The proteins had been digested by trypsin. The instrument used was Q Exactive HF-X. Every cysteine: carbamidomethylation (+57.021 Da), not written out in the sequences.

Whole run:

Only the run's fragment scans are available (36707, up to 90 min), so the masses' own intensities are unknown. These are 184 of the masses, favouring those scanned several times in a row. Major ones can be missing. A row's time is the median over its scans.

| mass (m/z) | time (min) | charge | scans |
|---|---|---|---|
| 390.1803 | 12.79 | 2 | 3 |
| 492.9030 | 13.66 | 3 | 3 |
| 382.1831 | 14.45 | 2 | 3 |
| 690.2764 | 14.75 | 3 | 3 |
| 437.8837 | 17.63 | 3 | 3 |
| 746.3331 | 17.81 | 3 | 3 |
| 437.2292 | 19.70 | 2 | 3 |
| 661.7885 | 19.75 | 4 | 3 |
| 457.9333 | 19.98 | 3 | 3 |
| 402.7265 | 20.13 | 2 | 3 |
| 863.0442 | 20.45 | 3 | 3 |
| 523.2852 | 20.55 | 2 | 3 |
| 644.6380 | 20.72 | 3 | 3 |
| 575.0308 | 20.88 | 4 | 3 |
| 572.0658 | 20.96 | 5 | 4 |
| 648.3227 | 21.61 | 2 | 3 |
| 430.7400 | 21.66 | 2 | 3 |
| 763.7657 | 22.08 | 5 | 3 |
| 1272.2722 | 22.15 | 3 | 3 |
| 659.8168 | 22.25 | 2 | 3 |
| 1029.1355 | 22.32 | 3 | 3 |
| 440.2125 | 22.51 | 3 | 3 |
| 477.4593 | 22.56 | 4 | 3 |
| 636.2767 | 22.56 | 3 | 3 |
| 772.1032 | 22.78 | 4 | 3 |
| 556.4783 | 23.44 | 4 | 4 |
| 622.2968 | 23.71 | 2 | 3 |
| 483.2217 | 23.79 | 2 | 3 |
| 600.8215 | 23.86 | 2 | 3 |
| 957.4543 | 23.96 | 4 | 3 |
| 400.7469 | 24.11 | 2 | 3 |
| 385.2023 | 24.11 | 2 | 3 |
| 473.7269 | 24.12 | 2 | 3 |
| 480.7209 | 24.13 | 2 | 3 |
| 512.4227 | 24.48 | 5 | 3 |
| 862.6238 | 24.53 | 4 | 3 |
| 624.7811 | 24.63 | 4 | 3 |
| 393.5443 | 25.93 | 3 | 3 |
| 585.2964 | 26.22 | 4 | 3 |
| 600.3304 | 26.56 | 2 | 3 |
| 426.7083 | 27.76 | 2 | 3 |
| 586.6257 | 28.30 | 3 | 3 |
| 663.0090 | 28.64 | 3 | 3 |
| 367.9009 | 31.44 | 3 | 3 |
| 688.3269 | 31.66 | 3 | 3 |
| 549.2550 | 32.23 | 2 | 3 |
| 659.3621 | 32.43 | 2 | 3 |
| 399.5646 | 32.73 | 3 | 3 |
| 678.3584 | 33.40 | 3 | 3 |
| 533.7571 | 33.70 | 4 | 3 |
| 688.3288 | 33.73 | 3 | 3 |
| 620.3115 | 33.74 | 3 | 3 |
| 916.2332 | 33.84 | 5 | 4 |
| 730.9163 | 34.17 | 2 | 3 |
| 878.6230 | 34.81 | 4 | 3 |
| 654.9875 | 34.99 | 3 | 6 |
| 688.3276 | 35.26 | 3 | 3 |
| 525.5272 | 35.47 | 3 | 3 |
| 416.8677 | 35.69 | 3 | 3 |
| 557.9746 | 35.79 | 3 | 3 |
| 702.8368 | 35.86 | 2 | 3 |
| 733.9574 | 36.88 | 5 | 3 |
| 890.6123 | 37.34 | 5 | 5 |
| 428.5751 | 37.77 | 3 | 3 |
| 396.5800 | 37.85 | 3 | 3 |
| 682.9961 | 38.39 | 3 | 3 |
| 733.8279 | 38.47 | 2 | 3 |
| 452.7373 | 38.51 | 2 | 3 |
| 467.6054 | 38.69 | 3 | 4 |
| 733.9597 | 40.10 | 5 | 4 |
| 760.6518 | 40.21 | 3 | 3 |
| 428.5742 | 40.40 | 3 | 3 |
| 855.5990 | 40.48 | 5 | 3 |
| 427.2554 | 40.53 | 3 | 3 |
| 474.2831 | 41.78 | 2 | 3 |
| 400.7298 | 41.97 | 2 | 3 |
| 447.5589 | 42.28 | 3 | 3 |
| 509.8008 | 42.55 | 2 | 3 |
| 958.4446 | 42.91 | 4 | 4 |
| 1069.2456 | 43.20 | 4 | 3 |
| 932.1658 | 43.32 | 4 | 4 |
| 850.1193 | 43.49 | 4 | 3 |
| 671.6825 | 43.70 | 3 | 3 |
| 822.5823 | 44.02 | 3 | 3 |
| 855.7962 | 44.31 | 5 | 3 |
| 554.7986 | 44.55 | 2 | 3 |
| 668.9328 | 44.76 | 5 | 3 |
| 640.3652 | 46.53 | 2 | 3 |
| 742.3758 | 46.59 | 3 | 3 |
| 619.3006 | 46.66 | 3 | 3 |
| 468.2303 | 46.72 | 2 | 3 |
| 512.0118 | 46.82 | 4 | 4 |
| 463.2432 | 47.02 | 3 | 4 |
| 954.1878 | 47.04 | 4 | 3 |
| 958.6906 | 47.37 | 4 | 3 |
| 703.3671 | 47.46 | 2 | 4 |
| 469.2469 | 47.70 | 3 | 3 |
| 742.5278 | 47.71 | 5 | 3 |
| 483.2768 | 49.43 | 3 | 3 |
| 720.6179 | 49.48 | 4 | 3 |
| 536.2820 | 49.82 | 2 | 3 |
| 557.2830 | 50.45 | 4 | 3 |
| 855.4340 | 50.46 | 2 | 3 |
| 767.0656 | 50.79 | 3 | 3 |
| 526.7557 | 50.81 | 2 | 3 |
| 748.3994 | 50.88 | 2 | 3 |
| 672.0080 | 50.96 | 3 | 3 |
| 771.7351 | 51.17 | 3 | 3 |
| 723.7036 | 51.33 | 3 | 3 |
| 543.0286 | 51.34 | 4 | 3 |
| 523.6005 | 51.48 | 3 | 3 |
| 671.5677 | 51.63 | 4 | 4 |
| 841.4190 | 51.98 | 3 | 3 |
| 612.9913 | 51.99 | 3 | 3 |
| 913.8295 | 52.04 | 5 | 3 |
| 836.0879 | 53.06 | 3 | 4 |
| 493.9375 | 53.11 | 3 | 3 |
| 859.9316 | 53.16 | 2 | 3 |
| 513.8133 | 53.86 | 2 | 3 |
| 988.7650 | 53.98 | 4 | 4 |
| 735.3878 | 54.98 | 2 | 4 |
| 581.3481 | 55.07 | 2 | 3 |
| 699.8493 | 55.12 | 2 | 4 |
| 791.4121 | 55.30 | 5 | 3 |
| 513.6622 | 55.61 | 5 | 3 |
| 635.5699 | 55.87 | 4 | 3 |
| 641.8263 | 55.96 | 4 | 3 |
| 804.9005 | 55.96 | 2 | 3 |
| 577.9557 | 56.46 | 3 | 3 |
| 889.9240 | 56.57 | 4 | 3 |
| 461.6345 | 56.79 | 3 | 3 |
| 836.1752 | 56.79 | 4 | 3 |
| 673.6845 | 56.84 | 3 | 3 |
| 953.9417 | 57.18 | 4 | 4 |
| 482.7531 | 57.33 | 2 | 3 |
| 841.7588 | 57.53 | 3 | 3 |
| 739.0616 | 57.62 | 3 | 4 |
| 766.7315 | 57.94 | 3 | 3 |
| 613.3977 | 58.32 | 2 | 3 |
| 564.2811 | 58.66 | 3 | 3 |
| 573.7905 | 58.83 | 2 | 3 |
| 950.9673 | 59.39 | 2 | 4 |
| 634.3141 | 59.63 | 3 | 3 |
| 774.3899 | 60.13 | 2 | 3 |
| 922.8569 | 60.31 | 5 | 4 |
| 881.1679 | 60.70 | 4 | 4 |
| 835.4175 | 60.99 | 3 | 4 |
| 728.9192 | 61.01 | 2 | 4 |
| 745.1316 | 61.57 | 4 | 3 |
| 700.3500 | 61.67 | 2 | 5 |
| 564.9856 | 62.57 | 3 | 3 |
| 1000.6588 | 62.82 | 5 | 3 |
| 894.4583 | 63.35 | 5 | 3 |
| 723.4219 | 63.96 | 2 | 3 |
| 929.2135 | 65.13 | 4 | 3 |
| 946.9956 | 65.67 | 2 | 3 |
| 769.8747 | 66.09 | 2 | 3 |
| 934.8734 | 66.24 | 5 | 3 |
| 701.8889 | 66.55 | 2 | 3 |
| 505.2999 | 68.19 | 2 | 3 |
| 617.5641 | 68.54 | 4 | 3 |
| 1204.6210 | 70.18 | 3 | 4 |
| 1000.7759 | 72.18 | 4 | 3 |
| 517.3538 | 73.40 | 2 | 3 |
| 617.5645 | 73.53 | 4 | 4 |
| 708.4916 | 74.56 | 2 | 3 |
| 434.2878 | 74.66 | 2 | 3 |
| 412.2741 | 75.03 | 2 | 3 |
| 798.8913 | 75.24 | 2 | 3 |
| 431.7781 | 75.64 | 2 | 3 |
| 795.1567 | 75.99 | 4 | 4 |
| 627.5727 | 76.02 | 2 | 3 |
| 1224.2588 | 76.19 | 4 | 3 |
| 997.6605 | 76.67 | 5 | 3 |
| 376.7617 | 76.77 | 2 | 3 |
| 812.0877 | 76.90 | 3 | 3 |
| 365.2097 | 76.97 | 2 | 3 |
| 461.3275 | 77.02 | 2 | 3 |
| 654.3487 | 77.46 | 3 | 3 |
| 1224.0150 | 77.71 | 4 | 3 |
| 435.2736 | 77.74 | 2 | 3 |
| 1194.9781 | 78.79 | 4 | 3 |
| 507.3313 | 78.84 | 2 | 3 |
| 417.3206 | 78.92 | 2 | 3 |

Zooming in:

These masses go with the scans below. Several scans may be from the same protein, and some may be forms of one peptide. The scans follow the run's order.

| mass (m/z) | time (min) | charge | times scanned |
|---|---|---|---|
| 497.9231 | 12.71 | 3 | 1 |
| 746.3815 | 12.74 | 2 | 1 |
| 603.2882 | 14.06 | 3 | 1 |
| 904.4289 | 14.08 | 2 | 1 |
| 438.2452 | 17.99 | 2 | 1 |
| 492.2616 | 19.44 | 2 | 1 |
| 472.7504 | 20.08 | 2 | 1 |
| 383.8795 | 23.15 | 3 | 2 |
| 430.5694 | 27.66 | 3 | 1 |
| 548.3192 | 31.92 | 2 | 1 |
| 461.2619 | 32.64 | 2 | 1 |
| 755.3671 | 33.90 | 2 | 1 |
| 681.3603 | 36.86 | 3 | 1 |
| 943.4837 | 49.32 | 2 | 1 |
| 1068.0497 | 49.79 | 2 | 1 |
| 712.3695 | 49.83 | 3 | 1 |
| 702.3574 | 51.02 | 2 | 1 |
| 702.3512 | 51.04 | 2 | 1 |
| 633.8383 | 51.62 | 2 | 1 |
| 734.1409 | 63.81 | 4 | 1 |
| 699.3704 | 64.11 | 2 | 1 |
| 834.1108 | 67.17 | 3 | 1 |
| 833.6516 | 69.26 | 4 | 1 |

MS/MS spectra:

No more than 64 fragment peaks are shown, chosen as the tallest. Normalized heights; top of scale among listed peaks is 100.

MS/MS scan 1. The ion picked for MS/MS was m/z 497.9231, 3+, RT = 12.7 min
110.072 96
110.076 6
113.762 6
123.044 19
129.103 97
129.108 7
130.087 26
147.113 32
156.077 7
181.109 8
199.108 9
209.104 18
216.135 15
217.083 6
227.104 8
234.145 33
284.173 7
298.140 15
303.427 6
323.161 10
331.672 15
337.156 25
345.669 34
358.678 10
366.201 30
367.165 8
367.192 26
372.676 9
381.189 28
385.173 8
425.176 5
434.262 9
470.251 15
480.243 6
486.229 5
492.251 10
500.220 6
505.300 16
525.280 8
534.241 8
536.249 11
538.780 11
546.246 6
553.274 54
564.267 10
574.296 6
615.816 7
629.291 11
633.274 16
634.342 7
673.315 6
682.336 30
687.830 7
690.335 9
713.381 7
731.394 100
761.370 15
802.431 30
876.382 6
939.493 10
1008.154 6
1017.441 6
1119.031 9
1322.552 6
Best hit: KSEAHHAPEASLSK (high, 99%)
Peak annotations:
y_1 +K: 147.11
y_2 +S: 234.15
y_4 +SL: 434.26
y_5 +A: 505.30
y_6 +E: 634.34
y_7 +P: 731.39
y_7^2: 366.20
y_8 +A: 802.43
y_9 +H: 939.49
y_9^2: 470.25
y_10^2 +H: 538.78
y_11^2 +A: 574.30
y_13^2 +SE: 682.34
b_2 +KS: 216.14
b_5 +EAH: 553.27
b_6 +H: 690.34
b_6^2: 345.67
b_7 +A: 761.37
b_7^2: 381.19
y_1-H2O: 129.10
y_1-NH3: 130.09
y_7-H2O: 713.38
b_2-NH3: 199.11
b_5-NH3: 536.25
b_6-NH3^2: 337.16
b_7-NH3^2: 372.68
b_11-H2O^2: 564.27
a_5: 525.28
p-NH3^3: 492.25
int(AH-CO): 181.11
int(AH): 209.10
int(SE): 217.08
int(PE): 227.10
int(APE): 298.14
int(PEAS): 385.17
int(SEAH): 425.18
imm(H): 110.07

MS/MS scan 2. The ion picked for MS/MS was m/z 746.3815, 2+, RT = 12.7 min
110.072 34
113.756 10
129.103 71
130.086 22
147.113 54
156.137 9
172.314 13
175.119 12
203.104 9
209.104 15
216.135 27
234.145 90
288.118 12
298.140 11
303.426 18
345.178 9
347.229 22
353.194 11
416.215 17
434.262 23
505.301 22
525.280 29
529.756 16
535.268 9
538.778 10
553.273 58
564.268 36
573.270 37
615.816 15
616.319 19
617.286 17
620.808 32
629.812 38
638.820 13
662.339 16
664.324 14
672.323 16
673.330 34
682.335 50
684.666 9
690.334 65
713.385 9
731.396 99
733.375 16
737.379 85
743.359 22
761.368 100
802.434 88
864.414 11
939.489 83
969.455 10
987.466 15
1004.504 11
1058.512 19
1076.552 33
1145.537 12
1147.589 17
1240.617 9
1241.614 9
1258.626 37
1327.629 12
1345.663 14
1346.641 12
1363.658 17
Same neutral mass as scan 1, at another charge and at about the same time. Recurring here: that scan's y_2, y_4, y_5, y_7, y_8, y_9, y_10^2 and y_13^2.
Best hit: KSEAHHAPEASLSK (high, 99%)
Peak annotations:
y_1 +K: 147.11
y_2 +S: 234.15
y_3 +L: 347.23
y_4 +S: 434.26
y_5 +A: 505.30
y_7 +PE: 731.40
y_8 +A: 802.43
y_9 +H: 939.49
y_10 +H: 1076.55
y_10^2: 538.78
y_11 +A: 1147.59
y_12^2 +E: 638.82
y_13 +S: 1363.66
y_13^2: 682.34
b_2 +KS: 216.14
b_3 +E: 345.18
b_4 +A: 416.22
b_5 +H: 553.27
b_6 +H: 690.33
b_7 +A: 761.37
b_9 +PE: 987.47
b_10 +A: 1058.51
b_10^2: 529.76
b_11 +S: 1145.54
b_11^2: 573.27
b_12 +L: 1258.63
b_12^2: 629.81
b_13 +S: 1345.66
b_13^2: 673.33
y_1-H2O: 129.10
y_1-NH3: 130.09
y_7-H2O: 713.39
y_13-NH3: 1346.64
b_5-H2O: 535.27
b_6-H2O: 672.32
b_7-H2O: 743.36
b_9-H2O: 969.46
b_11-H2O^2: 564.27
b_12-H2O: 1240.62
b_12-H2O^2: 620.81
b_13-H2O^2: 664.32
a_5: 525.28
a_6: 662.34
a_7: 733.38
p-H2O^2: 737.38
int(AH): 209.10
int(SEA): 288.12
int(APE): 298.14
imm(H): 110.07
b_12-H2O iso1: 1241.61

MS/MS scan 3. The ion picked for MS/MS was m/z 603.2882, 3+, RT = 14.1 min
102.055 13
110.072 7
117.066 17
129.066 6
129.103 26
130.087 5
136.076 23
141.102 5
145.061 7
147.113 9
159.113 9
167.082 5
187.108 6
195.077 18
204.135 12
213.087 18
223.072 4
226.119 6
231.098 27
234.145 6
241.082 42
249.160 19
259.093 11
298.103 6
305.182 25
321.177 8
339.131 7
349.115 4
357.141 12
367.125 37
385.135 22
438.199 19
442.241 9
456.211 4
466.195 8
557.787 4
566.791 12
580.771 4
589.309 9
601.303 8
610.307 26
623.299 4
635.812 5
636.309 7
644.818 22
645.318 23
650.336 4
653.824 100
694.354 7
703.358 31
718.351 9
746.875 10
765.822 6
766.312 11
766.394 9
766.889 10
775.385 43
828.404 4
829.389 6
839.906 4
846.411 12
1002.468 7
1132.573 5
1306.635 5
Best hit: EEGSVSSGTKQEFHTGK (high, 99%)
Peak annotations:
y_1 +K: 147.11
y_2 +G: 204.14
y_3 +T: 305.18
y_4 +H: 442.24
y_5 +F: 589.31
y_6 +E: 718.35
y_7 +Q: 846.41
y_10 +GTK: 1132.57
y_10^2: 566.79
y_11^2 +S: 610.31
y_12 +S: 1306.64
y_12^2: 653.82
y_13^2 +V: 703.36
y_14^2 +S: 746.88
y_15^2 +G: 775.39
y_16^2 +E: 839.91
b_2 +EE: 259.09
y_1-H2O: 129.10
y_1-NH3: 130.09
y_2-NH3: 187.11
y_7-H2O: 828.40
y_7-NH3: 829.39
y_10-H2O^2: 557.79
y_11-H2O^2: 601.30
y_12-H2O^2: 644.82
y_13-H2O^2: 694.35
b_2-H2O: 241.08
b_3-H2O: 298.10
b_4-H2O: 385.14
a_1: 102.06
a_2: 231.10
int(GS-CO): 117.07
int(GS): 145.06
imm(H): 110.07
y_12-H2O^2 iso1: 645.32

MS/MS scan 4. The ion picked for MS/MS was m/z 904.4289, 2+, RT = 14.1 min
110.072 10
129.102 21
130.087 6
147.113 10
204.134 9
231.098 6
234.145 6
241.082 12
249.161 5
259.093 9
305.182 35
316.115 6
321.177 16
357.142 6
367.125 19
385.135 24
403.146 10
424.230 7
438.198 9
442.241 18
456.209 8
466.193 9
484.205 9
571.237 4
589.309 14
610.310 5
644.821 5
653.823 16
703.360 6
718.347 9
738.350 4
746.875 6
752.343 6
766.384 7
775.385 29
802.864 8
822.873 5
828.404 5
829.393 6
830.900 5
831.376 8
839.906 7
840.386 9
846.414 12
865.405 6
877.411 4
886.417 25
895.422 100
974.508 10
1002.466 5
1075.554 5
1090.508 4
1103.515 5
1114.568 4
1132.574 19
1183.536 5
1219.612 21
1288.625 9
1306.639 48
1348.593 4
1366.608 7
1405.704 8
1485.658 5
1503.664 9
Same neutral mass as scan 3, in a different charge state and at about the same time. Recurring here: that scan's y_10, y_11^2, y_12, y_12^2, y_13^2, y_14^2, y_15^2 and y_16^2.
Best hit: EEGSVSSGTKQEFHTGK (high, 99%)
Peak annotations:
y_1 +K: 147.11
y_2 +G: 204.13
y_3 +T: 305.18
y_4 +H: 442.24
y_5 +F: 589.31
y_6 +E: 718.35
y_7 +Q: 846.41
y_8 +K: 974.51
y_9 +T: 1075.55
y_10 +G: 1132.57
y_11 +S: 1219.61
y_11^2: 610.31
y_12 +S: 1306.64
y_12^2: 653.82
y_13 +V: 1405.70
y_13^2: 703.36
y_14^2 +S: 746.88
y_15^2 +G: 775.39
y_16^2 +E: 839.91
b_2 +EE: 259.09
b_3 +G: 316.12
b_4 +S: 403.15
b_11: 1090.51
b_13 +EF: 1366.61
b_14 +H: 1503.66
b_14^2: 752.34
b_15^2 +T: 802.86
b_16^2 +G: 831.38
y_1-H2O: 129.10
y_1-NH3: 130.09
y_4-H2O: 424.23
y_7-H2O: 828.40
y_7-NH3: 829.39
y_10-H2O: 1114.57
y_12-H2O: 1288.63
y_12-H2O^2: 644.82
y_15-H2O^2: 766.38
y_16-H2O^2: 830.90
b_2-H2O: 241.08
b_4-H2O: 385.14
b_5-H2O: 484.21
b_6-H2O: 571.24
b_13-H2O: 1348.59
b_14-H2O: 1485.66
a_2: 231.10
p-H2O^2: 895.42
imm(H): 110.07

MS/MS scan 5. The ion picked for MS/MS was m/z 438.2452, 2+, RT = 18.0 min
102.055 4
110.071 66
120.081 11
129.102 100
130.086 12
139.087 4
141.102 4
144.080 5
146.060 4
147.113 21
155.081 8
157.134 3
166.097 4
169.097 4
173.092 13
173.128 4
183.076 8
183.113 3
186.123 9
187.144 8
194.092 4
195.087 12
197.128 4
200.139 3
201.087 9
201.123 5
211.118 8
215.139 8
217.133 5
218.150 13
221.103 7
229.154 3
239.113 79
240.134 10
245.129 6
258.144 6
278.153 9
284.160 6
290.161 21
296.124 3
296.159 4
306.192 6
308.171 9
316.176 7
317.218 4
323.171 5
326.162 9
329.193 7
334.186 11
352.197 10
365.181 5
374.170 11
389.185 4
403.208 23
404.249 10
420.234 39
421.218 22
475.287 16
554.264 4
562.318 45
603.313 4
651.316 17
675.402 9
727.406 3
Best hit: EALSASVAK (high, 99%)
Peak annotations:
y_1 +K: 147.11
y_2 +A: 218.15
y_3 +V: 317.22
y_4 +S: 404.25
y_5 +A: 475.29
y_6 +S: 562.32
y_7 +L: 675.40
b_2 +EA: 201.09
y_1-H2O: 129.10
y_1-NH3: 130.09
y_2-H2O: 200.14
y_2-NH3: 201.12
b_2-H2O: 183.08
b_3-H2O: 296.16
a_1: 102.06
a_2: 173.09
int(ASV-H2O): 240.13
int(ASV): 258.14

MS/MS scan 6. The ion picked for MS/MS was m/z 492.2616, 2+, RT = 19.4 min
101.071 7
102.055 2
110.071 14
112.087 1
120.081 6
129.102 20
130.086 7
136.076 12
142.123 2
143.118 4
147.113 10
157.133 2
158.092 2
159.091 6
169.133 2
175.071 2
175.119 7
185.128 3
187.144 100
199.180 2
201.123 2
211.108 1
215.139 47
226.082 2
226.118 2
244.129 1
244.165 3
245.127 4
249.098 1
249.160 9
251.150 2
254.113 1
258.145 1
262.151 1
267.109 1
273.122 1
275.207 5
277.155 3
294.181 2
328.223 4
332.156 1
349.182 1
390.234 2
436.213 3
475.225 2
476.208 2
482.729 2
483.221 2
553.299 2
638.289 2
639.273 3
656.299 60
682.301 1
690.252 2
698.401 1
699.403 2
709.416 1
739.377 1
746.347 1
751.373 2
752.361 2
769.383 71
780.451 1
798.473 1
Best hit: TIIYGSSSR (high, 99%)
Peak annotations:
y_1 +R: 175.12
y_2 +S: 262.15
y_3 +S: 349.18
y_4 +S: 436.21
y_6 +YG: 656.30
y_7 +I: 769.38
b_2 +TI: 215.14
b_3 +I: 328.22
y_1-NH3: 158.09
y_2-NH3: 245.13
y_3-NH3: 332.16
y_5-H2O: 475.23
y_5-NH3: 476.21
y_6-H2O: 638.29
y_6-NH3: 639.27
y_7-H2O: 751.37
y_7-NH3: 752.36
a_2: 187.14
int(SS): 175.07
int(IY-CO): 249.16
int(IY): 277.16
imm(R-NH3): 112.09
imm(Y): 136.08

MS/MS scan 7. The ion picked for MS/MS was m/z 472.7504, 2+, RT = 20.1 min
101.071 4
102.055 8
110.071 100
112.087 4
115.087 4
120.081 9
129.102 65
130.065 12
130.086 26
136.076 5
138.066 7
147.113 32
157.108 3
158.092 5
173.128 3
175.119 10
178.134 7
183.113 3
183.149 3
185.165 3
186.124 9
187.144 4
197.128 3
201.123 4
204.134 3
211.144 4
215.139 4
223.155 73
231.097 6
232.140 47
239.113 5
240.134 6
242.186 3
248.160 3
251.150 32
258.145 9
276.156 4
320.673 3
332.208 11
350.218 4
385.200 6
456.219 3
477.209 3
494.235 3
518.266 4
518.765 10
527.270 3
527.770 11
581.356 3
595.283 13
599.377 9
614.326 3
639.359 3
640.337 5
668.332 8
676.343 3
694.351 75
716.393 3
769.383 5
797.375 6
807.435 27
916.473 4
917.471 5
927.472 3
Best hit: HIVTFDGR (high, 99%)
Peak annotations:
y_1 +R: 175.12
y_2 +G: 232.14
y_4 +FD: 494.24
y_5 +T: 595.28
y_6 +V: 694.35
y_7 +I: 807.44
b_2 +HI: 251.15
b_3 +V: 350.22
y_1-H2O: 157.11
y_1-NH3: 158.09
y_4-NH3: 477.21
y_6-H2O: 676.34
b_3-H2O: 332.21
a_2: 223.16
int(VT-CO): 173.13
int(VT-H2O): 183.11
int(VT): 201.12
imm(H): 110.07
imm(R-NH3): 112.09
imm(F): 120.08

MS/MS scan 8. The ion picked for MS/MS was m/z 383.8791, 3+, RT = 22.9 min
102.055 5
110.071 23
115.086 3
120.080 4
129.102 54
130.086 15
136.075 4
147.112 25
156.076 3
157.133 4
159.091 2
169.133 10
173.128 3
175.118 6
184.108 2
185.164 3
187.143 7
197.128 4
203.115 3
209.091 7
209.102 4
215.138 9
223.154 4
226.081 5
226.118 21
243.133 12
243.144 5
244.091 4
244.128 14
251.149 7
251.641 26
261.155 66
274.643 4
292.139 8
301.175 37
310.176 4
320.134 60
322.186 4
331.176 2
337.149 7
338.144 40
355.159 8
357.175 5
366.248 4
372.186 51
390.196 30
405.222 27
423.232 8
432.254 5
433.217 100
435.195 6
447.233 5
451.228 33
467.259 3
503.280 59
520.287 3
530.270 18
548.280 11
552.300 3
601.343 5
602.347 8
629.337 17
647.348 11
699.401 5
Best hit: EAHLPVIENK (high, 99%)
Peak annotations:
y_1 +K: 147.11
y_2 +N: 261.16
y_3 +E: 390.20
y_4 +I: 503.28
y_5 +V: 602.35
y_6 +P: 699.40
b_3 +EAH: 338.14
b_4 +L: 451.23
b_4^2: 226.12
b_5 +P: 548.28
b_5^2: 274.64
b_6 +V: 647.35
y_1-H2O: 129.10
y_1-NH3: 130.09
y_2-H2O: 243.14
y_2-NH3: 244.13
y_3-H2O: 372.19
b_3-H2O: 320.13
b_4-H2O: 433.22
b_5-H2O: 530.27
b_6-H2O: 629.34
a_1: 102.06
a_4: 423.23
a_5: 520.29
int(PV-CO): 169.13
int(PV): 197.13
int(AH): 209.10
int(IE-CO): 215.14
int(HL-CO): 223.15
int(EN-H2O): 226.08
int(IE): 243.13
int(EN): 244.09
int(HL): 251.15
int(AHL): 322.19
int(IEN): 357.18
imm(H): 110.07

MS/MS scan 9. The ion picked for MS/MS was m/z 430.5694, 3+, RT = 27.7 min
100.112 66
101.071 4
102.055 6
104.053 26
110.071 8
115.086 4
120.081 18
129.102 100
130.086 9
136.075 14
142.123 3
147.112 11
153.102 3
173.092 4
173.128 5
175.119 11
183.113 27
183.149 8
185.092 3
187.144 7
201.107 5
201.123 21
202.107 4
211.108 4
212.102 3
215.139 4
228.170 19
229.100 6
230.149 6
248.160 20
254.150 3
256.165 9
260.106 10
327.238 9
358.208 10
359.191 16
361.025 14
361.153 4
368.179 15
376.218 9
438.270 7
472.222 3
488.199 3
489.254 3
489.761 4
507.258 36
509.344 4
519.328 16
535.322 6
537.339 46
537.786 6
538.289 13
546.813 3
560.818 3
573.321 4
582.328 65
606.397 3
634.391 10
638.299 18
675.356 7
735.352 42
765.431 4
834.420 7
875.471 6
Best hit: EVVKVPMMQTK (high, 99%)
Peak annotations:
y_1 +K: 147.11
y_2 +T: 248.16
y_3 +Q: 376.22
y_4 +M: 507.26
y_5 +M: 638.30
y_6 +P: 735.35
y_6^2: 368.18
y_7 +V: 834.42
y_1-H2O: 129.10
y_1-NH3: 130.09
y_2-H2O: 230.15
y_3-H2O: 358.21
y_3-NH3: 359.19
b_2-H2O: 211.11
b_4-H2O: 438.27
b_5-H2O: 537.34
b_6-H2O: 634.39
b_7-H2O: 765.43
a_1: 102.06
a_2: 201.12
int(VVK): 327.24
int(MQT): 361.15
int(PMMQ): 488.20
imm(Q): 101.07
imm(M): 104.05

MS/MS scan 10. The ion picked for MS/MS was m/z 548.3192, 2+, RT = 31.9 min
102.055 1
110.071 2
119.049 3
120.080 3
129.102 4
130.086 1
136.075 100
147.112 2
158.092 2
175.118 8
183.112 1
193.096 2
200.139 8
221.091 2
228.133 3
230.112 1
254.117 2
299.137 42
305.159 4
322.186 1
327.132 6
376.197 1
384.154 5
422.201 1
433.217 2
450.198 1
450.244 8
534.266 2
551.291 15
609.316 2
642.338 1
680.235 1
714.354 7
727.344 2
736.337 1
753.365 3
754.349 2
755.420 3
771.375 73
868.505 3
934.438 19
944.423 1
Best hit: NLLLNHMIK (medium, 70%)
Peak annotations:
y_1 +K: 147.11
y_5: 642.34
y_6 +L: 755.42
y_7 +L: 868.51
b_2 +NL: 228.13
y_1-H2O: 129.10
y_1-NH3: 130.09
a_2: 200.14
imm(H): 110.07

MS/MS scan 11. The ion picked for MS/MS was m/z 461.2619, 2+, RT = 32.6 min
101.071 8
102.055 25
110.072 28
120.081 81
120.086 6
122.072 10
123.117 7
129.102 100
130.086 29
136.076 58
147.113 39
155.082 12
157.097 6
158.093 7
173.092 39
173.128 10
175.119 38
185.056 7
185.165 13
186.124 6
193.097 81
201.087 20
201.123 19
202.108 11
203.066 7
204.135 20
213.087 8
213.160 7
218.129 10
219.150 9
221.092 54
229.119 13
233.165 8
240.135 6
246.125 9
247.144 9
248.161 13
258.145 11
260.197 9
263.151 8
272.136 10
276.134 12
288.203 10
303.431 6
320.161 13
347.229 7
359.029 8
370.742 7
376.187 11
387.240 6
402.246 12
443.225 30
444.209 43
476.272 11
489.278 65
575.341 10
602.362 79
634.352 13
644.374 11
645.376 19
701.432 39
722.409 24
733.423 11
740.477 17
Best hit: GYVLSLNR (high, 99%)
Peak annotations:
y_1 +R: 175.12
y_3 +LN: 402.25
y_4 +S: 489.28
y_5 +L: 602.36
y_6 +V: 701.43
b_2 +GY: 221.09
b_3 +V: 320.16
y_1-NH3: 158.09
y_2-NH3: 272.14
a_2: 193.10
imm(Y): 136.08

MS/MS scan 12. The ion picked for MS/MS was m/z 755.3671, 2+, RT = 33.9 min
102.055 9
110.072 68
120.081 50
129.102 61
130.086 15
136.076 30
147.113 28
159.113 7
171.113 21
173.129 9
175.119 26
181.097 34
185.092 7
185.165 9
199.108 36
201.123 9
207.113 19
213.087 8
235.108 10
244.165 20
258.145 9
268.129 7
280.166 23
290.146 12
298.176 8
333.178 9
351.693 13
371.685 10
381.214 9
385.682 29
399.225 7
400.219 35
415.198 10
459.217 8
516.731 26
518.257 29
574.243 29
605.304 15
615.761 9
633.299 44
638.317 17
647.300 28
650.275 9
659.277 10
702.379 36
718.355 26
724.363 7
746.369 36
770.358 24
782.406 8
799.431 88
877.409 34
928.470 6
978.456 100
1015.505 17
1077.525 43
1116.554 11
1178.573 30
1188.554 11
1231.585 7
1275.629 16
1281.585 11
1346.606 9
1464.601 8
Best hit: FSPTVTMVEGQGEK (high, 99%)
Peak annotations:
y_1 +K: 147.11
y_3 +GE: 333.18
y_5 +GQ: 518.26
y_6 +E: 647.30
y_7 +V: 746.37
y_8 +M: 877.41
y_9 +T: 978.46
y_10 +V: 1077.53
y_11 +T: 1178.57
y_12 +P: 1275.63
y_12^2: 638.32
b_2 +FS: 235.11
y_1-H2O: 129.10
y_1-NH3: 130.09
y_2-H2O: 258.15
b_4-H2O: 415.20
b_13-NH3: 1346.61
a_2: 207.11
int(PTV-H2O): 280.17
int(PTV): 298.18
int(PTVT): 399.23
imm(E): 102.06
imm(F): 120.08

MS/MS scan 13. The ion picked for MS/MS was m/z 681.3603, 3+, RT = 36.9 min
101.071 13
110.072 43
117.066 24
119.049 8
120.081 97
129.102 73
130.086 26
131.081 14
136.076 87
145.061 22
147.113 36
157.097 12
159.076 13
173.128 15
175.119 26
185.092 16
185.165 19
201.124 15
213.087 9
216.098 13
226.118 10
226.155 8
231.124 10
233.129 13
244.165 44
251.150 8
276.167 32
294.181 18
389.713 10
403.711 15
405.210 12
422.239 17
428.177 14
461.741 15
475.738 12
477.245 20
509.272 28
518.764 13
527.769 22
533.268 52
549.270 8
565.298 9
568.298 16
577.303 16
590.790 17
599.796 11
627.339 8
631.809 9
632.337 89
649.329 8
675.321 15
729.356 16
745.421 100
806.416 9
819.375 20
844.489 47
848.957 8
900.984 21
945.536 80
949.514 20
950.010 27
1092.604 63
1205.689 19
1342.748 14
Best hit: GSPSQDKHLFTVLVQETR (high, 99%)
Peak annotations:
y_1 +R: 175.12
y_2 +T: 276.17
y_3 +E: 405.21
y_4 +Q: 533.27
y_5 +V: 632.34
y_6 +L: 745.42
y_7 +V: 844.49
y_8 +T: 945.54
y_9 +F: 1092.60
y_10 +L: 1205.69
y_11 +H: 1342.75
y_15^2: 900.98
y_16^2 +P: 949.51
b_2 +GS: 145.06
b_9^2: 475.74
b_10^2 +F: 549.27
b_11^2 +T: 599.80
b_12^2 +V: 649.33
y_14-NH3^2: 848.96
b_8-H2O: 819.38
b_11-H2O^2: 590.79
a_2: 117.07
int(SP-CO): 157.10
int(TV-CO): 173.13
int(SP): 185.09
int(TV): 201.12
int(SQ): 216.10
int(HL): 251.15
int(PSQD): 428.18
imm(Q): 101.07
imm(H): 110.07
imm(F): 120.08
y_16^2 iso1: 950.01

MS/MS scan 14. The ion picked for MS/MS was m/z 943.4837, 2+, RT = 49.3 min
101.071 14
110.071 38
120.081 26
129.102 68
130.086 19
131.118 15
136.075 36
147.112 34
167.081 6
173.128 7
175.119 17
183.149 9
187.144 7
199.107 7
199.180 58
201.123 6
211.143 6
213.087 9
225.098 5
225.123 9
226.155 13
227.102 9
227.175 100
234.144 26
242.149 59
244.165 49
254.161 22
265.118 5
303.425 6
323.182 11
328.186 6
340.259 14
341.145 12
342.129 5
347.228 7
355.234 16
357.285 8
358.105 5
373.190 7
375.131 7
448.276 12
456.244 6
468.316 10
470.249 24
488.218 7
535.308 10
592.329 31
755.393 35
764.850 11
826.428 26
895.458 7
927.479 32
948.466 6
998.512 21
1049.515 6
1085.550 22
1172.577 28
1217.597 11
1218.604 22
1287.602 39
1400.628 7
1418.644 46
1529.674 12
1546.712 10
Best hit: LLLQMDSSATAYGSTISK (high, 99%)
Peak annotations:
y_1 +K: 147.11
y_2 +S: 234.14
y_3 +I: 347.23
y_4 +T: 448.28
y_5 +S: 535.31
y_6 +G: 592.33
y_7 +Y: 755.39
y_8 +A: 826.43
y_9 +T: 927.48
y_10 +A: 998.51
y_11 +S: 1085.55
y_12 +S: 1172.58
y_13 +D: 1287.60
y_14 +M: 1418.64
y_15 +Q: 1546.71
b_2 +LL: 227.18
b_3 +L: 340.26
b_4 +Q: 468.32
y_1-H2O: 129.10
y_1-NH3: 130.09
y_14-H2O: 1400.63
y_15-NH3: 1529.67
y_15-H2O^2: 764.85
a_2: 199.18
int(IS-CO): 173.13
int(IS): 201.12
int(LQ): 242.15
int(LLQ): 355.23
int(LQM): 373.19
int(QMD): 375.13
int(LQMD): 488.22
imm(Q): 101.07
imm(Y): 136.08

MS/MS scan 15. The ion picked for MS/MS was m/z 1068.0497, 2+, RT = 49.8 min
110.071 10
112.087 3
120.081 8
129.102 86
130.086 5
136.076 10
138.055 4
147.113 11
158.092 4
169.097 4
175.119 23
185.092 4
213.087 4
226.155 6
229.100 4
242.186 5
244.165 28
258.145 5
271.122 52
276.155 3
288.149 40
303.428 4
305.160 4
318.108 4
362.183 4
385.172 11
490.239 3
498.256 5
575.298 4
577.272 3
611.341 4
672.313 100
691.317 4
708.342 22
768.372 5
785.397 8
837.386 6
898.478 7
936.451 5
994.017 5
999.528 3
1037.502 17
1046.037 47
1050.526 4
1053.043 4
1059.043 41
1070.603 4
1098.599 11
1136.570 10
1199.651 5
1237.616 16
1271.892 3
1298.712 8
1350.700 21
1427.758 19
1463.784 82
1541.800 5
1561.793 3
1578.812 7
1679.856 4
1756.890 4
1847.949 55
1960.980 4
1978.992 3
Best hit: MRPATDILTVTVENSQGFR (high, 99%)
Peak annotations:
y_1 +R: 175.12
y_6: 708.34
y_7 +E: 837.39
y_8 +V: 936.45
y_9 +T: 1037.50
y_10 +V: 1136.57
y_11 +T: 1237.62
y_12 +L: 1350.70
y_13 +I: 1463.78
y_14 +D: 1578.81
y_15 +T: 1679.86
y_17 +PA: 1847.95
b_2 +MR: 288.15
b_6: 672.31
b_7 +I: 785.40
b_8 +L: 898.48
b_9 +T: 999.53
b_10 +V: 1098.60
b_11 +T: 1199.65
b_12 +V: 1298.71
b_13 +E: 1427.76
b_14 +N: 1541.80
b_16 +SQ: 1756.89
b_18 +GF: 1960.98
y_1-NH3: 158.09
y_2-NH3: 305.16
y_3-NH3: 362.18
y_4-NH3: 490.24
y_5-NH3: 577.27
y_6-NH3: 691.32
y_14-NH3: 1561.79
y_18-NH3^2: 994.02
b_2-NH3: 271.12
b_7-NH3: 768.37
a_10: 1070.60
p-H2O^2: 1059.04
int(PA): 169.10
int(PATD): 385.17
int(PATDI): 498.26
int(PATDIL): 611.34
imm(R-NH3): 112.09
imm(F): 120.08

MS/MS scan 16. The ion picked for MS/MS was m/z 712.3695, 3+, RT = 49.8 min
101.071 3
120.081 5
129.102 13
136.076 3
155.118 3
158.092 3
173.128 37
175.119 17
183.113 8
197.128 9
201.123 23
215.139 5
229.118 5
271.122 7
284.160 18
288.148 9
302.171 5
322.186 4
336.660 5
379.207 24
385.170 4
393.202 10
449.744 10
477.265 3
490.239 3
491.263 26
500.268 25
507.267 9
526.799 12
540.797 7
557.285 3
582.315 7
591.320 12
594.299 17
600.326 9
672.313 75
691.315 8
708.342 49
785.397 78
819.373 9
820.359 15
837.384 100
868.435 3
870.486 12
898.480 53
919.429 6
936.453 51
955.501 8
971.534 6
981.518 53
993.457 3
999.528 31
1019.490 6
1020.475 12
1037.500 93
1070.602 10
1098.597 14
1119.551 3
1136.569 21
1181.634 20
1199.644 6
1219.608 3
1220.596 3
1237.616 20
The same neutral mass as scan 15, in a different charge state and at about the same time. Recurring here: that scan's b_11, y_1, y_6, y_7, y_8, y_9, y_10 and y_11.
Best hit: MRPATDILTVTVENSQGFR (high, 99%)
Peak annotations:
y_1 +R: 175.12
y_2 +F: 322.19
y_3 +G: 379.21
y_4 +Q: 507.27
y_5 +S: 594.30
y_6 +N: 708.34
y_7 +E: 837.38
y_8 +V: 936.45
y_9 +T: 1037.50
y_10 +V: 1136.57
y_11 +T: 1237.62
b_2 +MR: 288.15
b_5 +PAT: 557.29
b_6 +D: 672.31
b_6^2: 336.66
b_7 +I: 785.40
b_7^2: 393.20
b_8 +L: 898.48
b_8^2: 449.74
b_9 +T: 999.53
b_9^2: 500.27
b_10 +V: 1098.60
b_11 +T: 1199.64
b_11^2: 600.33
y_1-NH3: 158.09
y_4-NH3: 490.24
y_6-NH3: 691.32
y_7-H2O: 819.37
y_7-NH3: 820.36
y_8-NH3: 919.43
y_9-H2O: 1019.49
y_9-NH3: 1020.48
y_10-NH3: 1119.55
y_11-H2O: 1219.61
y_11-NH3: 1220.60
b_2-NH3: 271.12
b_9-H2O: 981.52
b_9-H2O^2: 491.26
b_10-H2O^2: 540.80
b_11-H2O: 1181.63
b_11-H2O^2: 591.32
a_8: 870.49
a_9: 971.53
a_10: 1070.60
int(TV-CO): 173.13
int(TV-H2O): 183.11
int(LT-H2O): 197.13
int(TV): 201.12
int(LT): 215.14
int(DI): 229.12
int(TVT-H2O): 284.16
int(TVT): 302.17
int(PATD): 385.17
imm(Q): 101.07
imm(F): 120.08

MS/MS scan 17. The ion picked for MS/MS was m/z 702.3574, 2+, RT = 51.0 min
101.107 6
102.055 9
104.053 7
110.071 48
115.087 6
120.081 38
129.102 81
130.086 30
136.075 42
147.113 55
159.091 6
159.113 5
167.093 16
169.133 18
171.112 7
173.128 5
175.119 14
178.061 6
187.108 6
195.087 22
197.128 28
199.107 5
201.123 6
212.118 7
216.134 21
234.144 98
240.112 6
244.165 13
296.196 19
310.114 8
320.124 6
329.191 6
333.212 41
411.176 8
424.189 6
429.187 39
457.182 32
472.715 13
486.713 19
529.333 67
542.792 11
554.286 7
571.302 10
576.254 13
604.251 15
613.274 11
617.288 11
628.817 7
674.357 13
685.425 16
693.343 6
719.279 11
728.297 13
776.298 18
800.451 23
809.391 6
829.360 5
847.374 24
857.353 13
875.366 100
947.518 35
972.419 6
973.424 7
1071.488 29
Best hit: FDGHFDGVPVVSK (fairly high, 90%)
Peak annotations:
y_1 +K: 147.11
y_2 +S: 234.14
y_3 +V: 333.21
y_5 +PV: 529.33
y_7 +GV: 685.43
y_8 +D: 800.45
y_9 +F: 947.52
y_10^2 +H: 542.79
y_11^2 +G: 571.30
y_12^2 +D: 628.82
b_3 +FDG: 320.12
b_4 +H: 457.18
b_5 +F: 604.25
b_6 +D: 719.28
b_7 +G: 776.30
b_8 +V: 875.37
b_9 +P: 972.42
b_9^2: 486.71
b_10 +V: 1071.49
y_1-H2O: 129.10
y_1-NH3: 130.09
y_2-H2O: 216.13
b_8-H2O: 857.35
a_4: 429.19
a_5: 576.25
a_8: 847.37
p-H2O^2: 693.34
int(VS-CO): 159.11
int(GH-CO): 167.09
int(VP-CO): 169.13
int(VS): 187.11
int(GH): 195.09
int(VP): 197.13
int(VPV): 296.20
int(DGH): 310.11
imm(K): 101.11
imm(H): 110.07
imm(F): 120.08
b_9 iso1: 973.42

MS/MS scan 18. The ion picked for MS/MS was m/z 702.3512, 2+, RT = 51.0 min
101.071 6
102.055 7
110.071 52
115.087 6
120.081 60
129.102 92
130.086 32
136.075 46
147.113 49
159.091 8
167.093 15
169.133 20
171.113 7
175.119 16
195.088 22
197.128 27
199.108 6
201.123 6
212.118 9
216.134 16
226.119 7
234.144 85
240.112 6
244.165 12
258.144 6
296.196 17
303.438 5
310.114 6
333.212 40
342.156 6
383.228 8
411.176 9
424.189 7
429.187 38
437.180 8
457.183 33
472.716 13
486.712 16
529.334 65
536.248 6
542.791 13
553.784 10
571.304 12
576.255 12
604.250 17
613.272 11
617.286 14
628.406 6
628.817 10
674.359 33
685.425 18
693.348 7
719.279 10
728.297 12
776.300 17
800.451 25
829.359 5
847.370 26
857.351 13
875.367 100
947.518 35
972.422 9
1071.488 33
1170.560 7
Same precursor as scan 17 and at about the same time. The peaks in common include scan 17's y_3, y_5, y_7, y_8, y_9, y_10^2, y_11^2 and y_12^2.
Best hit: FDGHFDGVPVVSK (high, 99%)
Peak annotations:
y_1 +K: 147.11
y_2 +S: 234.14
y_3 +V: 333.21
y_5 +PV: 529.33
y_6 +V: 628.41
y_7 +G: 685.43
y_8 +D: 800.45
y_9 +F: 947.52
y_10^2 +H: 542.79
y_11^2 +G: 571.30
y_12^2 +D: 628.82
b_4: 457.18
b_5 +F: 604.25
b_6 +D: 719.28
b_7 +G: 776.30
b_8 +V: 875.37
b_9 +P: 972.42
b_9^2: 486.71
b_10 +V: 1071.49
b_10^2: 536.25
b_11 +V: 1170.56
y_1-H2O: 129.10
y_1-NH3: 130.09
y_2-H2O: 216.13
b_8-H2O: 857.35
b_8-H2O^2: 429.19
a_5: 576.26
a_8: 847.37
p-H2O^2: 693.35
int(GH-CO): 167.09
int(VP-CO): 169.13
int(GH): 195.09
int(VP): 197.13
int(VPV): 296.20
int(DGH): 310.11
int(GHF): 342.16
int(PVVS): 383.23
imm(H): 110.07
imm(F): 120.08

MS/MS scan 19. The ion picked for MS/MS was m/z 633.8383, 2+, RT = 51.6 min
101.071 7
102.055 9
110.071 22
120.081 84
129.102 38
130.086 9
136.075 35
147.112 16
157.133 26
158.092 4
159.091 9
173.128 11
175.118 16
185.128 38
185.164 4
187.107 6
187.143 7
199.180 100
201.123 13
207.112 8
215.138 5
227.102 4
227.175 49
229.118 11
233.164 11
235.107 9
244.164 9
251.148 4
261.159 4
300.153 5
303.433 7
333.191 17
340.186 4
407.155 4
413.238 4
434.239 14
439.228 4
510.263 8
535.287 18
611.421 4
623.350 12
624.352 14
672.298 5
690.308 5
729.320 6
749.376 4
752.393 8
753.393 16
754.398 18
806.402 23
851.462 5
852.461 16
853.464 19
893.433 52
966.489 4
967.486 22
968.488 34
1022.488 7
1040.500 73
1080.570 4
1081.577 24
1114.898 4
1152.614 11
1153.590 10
Best hit: ILFSGDVTTWK (high, 99%)
Peak annotations:
y_1 +K: 147.11
y_2 +W: 333.19
y_3 +T: 434.24
y_4 +T: 535.29
y_6 +DV: 749.38
y_7 +G: 806.40
y_8 +S: 893.43
y_9 +F: 1040.50
y_10 +L: 1153.59
b_2 +IL: 227.18
y_1-H2O: 129.10
y_1-NH3: 130.09
y_9-H2O: 1022.49
a_2: 199.18
int(VT-CO): 173.13
int(VT): 201.12
int(FS-CO): 207.11
int(LF-CO): 233.16
int(FS): 235.11
int(LF): 261.16
int(FSGD): 407.16
imm(F): 120.08
imm(W): 159.09

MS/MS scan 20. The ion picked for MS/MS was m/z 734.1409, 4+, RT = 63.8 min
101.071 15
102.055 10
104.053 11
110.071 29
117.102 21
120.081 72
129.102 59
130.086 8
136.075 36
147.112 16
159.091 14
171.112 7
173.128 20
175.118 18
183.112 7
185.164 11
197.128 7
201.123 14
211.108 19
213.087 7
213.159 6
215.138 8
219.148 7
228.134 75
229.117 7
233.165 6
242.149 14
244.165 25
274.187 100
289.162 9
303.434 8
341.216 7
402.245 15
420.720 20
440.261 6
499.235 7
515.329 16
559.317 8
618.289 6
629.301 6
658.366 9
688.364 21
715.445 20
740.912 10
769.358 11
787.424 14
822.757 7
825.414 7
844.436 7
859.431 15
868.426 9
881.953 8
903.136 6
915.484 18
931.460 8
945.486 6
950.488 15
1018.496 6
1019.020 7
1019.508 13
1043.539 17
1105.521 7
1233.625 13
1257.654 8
Best hit: VQIQTVDIHHLAEMFKQQVEAVDVR (high, 99%)
Peak annotations:
y_1 +R: 175.12
y_2 +V: 274.19
y_5 +AVD: 559.32
y_6 +E: 688.36
y_7 +V: 787.42
y_8 +Q: 915.48
y_9 +Q: 1043.54
y_14^2: 825.41
y_16^2 +HL: 950.49
y_17^2 +H: 1019.02
y_24^3: 945.49
b_2 +VQ: 228.13
b_3 +I: 341.22
b_15^2: 881.95
b_2-NH3: 211.11
int(AV): 171.11
int(TV-CO): 173.13
int(TV-H2O): 183.11
int(TV): 201.12
int(DI): 229.12
int(QI): 242.15
imm(Q): 101.07
imm(E): 102.06
imm(M): 104.05
imm(H): 110.07
imm(F): 120.08

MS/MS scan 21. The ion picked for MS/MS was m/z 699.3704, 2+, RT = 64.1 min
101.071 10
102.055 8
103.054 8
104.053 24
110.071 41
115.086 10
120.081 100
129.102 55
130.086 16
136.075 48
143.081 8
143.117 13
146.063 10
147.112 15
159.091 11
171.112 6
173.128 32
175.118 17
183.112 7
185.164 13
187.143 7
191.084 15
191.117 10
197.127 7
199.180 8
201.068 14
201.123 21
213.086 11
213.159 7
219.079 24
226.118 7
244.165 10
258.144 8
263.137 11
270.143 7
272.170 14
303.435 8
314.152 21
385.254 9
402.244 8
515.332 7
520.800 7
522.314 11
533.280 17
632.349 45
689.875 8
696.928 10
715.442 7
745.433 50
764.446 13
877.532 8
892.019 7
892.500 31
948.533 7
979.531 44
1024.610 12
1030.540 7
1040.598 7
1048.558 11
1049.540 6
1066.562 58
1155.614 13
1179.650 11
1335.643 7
Best hit: MSLSSFIVNRPF (high, 99%)
Peak annotations:
y_2 +PF: 263.14
y_4 +NR: 533.28
y_5 +V: 632.35
y_6 +I: 745.43
y_7 +F: 892.50
y_8 +S: 979.53
y_9 +S: 1066.56
y_10 +L: 1179.65
b_2 +MS: 219.08
y_9-H2O: 1048.56
y_9-NH3: 1049.54
b_2-H2O: 201.07
b_3-H2O: 314.15
a_2: 191.08
int(SL-CO): 173.13
int(SL-H2O): 183.11
int(IV-CO): 185.16
int(SL): 201.12
int(IV): 213.16
imm(M): 104.05
imm(F): 120.08

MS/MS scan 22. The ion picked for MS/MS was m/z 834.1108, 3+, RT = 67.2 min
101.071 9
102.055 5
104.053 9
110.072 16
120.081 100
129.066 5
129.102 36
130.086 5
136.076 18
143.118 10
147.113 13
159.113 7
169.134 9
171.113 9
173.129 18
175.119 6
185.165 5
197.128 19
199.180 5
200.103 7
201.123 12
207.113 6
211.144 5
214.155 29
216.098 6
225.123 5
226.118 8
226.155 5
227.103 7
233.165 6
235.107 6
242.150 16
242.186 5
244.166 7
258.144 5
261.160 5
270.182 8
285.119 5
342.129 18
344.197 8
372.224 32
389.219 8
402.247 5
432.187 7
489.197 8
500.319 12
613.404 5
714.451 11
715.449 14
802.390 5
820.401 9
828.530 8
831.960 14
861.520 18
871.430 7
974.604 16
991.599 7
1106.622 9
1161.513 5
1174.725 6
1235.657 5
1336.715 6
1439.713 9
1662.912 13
Best hit: QLFSGGTFPEDFSILFTIKPQK (high, 99%)
Peak annotations:
y_1 +K: 147.11
y_3 +PQ: 372.22
y_4 +K: 500.32
y_5 +I: 613.40
y_6 +T: 714.45
y_7 +F: 861.52
y_8 +L: 974.60
y_10 +SI: 1174.73
y_14: 1662.91
y_14^2: 831.96
b_2 +QL: 242.15
b_3 +F: 389.22
y_1-H2O: 129.10
y_1-NH3: 130.09
y_2-NH3: 258.14
b_2-NH3: 225.12
b_8-H2O: 820.40
b_11-H2O: 1161.51
a_1: 101.07
a_2: 214.16
int(SI-CO): 173.13
int(SI): 201.12
int(FS-CO): 207.11
int(GGT): 216.10
int(PQ): 226.12
int(KP): 226.16
int(PE): 227.10
int(LF-CO): 233.17
int(FS): 235.11
int(IK): 242.19
int(LF): 261.16
int(PED): 342.13
int(FPED): 489.20
imm(E): 102.06
imm(F): 120.08

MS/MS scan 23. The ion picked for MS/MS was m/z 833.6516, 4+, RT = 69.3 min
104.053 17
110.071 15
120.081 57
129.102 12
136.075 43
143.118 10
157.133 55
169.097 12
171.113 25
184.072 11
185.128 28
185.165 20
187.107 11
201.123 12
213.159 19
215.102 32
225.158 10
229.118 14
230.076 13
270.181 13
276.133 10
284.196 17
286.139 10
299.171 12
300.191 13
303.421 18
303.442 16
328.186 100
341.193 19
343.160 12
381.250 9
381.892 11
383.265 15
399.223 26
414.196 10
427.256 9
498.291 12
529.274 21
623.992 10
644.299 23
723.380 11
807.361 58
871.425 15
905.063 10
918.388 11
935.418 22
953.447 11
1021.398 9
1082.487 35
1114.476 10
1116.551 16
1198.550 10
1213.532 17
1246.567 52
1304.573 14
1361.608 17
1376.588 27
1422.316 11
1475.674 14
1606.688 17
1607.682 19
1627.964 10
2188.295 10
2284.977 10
Best hit: VDIVAINDPFIDLHYMVYMFQYDSTHGK (high, 99%)
Peak annotations:
y_3 +HGK: 341.19
y_5 +ST: 529.27
y_6 +D: 644.30
y_7 +Y: 807.36
y_8 +Q: 935.42
y_9 +F: 1082.49
y_10 +M: 1213.53
y_11 +Y: 1376.59
y_12 +V: 1475.67
y_13 +M: 1606.69
y_20^2: 1246.57
b_2 +VD: 215.10
b_3 +I: 328.19
b_4 +V: 427.26
b_5 +A: 498.29
y_1-H2O: 129.10
y_8-NH3: 918.39
b_19-H2O^2: 1116.55
a_2: 187.11
a_3: 300.19
int(VA-CO): 143.12
int(AI-CO): 157.13
int(VA): 171.11
int(AI): 185.13
int(IV-CO): 185.17
int(DI-CO): 201.12
int(IV): 213.16
int(DI): 229.12
int(ND): 230.08
int(FQ): 276.13
int(IVA): 284.20
int(AIN): 299.17
int(IND): 343.16
int(DIVA): 399.22
int(AIND): 414.20
int(PFIDLH): 723.38
imm(M): 104.05
imm(H): 110.07
imm(F): 120.08
imm(Y): 136.08
y_13 iso1: 1607.68

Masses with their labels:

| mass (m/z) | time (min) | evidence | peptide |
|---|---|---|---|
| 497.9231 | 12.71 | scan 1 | KSEAHHAPEASLSK |
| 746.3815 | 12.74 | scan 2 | KSEAHHAPEASLSK |
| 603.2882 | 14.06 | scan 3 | EEGSVSSGTKQEFHTGK |
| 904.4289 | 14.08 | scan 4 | EEGSVSSGTKQEFHTGK |
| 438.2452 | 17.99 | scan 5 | EALSASVAK |
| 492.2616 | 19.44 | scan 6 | TIIYGSSSR |
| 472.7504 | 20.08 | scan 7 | HIVTFDGR |
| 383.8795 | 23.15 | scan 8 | EAHLPVIENK |
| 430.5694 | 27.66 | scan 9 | EVVKVPMMQTK |
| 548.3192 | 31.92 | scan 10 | NLLLNHMIK (uncertain) |
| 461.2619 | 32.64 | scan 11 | GYVLSLNR |
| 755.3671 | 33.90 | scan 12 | FSPTVTMVEGQGEK |
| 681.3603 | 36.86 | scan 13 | GSPSQDKHLFTVLVQETR |
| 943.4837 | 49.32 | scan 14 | LLLQMDSSATAYGSTISK |
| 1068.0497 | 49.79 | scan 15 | MRPATDILTVTVENSQGFR |
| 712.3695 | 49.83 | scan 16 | MRPATDILTVTVENSQGFR |
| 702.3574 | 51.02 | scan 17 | FDGHFDGVPVVSK |
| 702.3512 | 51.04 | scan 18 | FDGHFDGVPVVSK |
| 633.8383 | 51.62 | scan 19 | ILFSGDVTTWK |
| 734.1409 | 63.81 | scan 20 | VQIQTVDIHHLAEMFKQQVEAVDVR |
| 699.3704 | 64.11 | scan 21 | MSLSSFIVNRPF |
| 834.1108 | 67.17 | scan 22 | QLFSGGTFPEDFSILFTIKPQK |
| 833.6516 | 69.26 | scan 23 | VDIVAINDPFIDLHYMVYMFQYDSTHGK |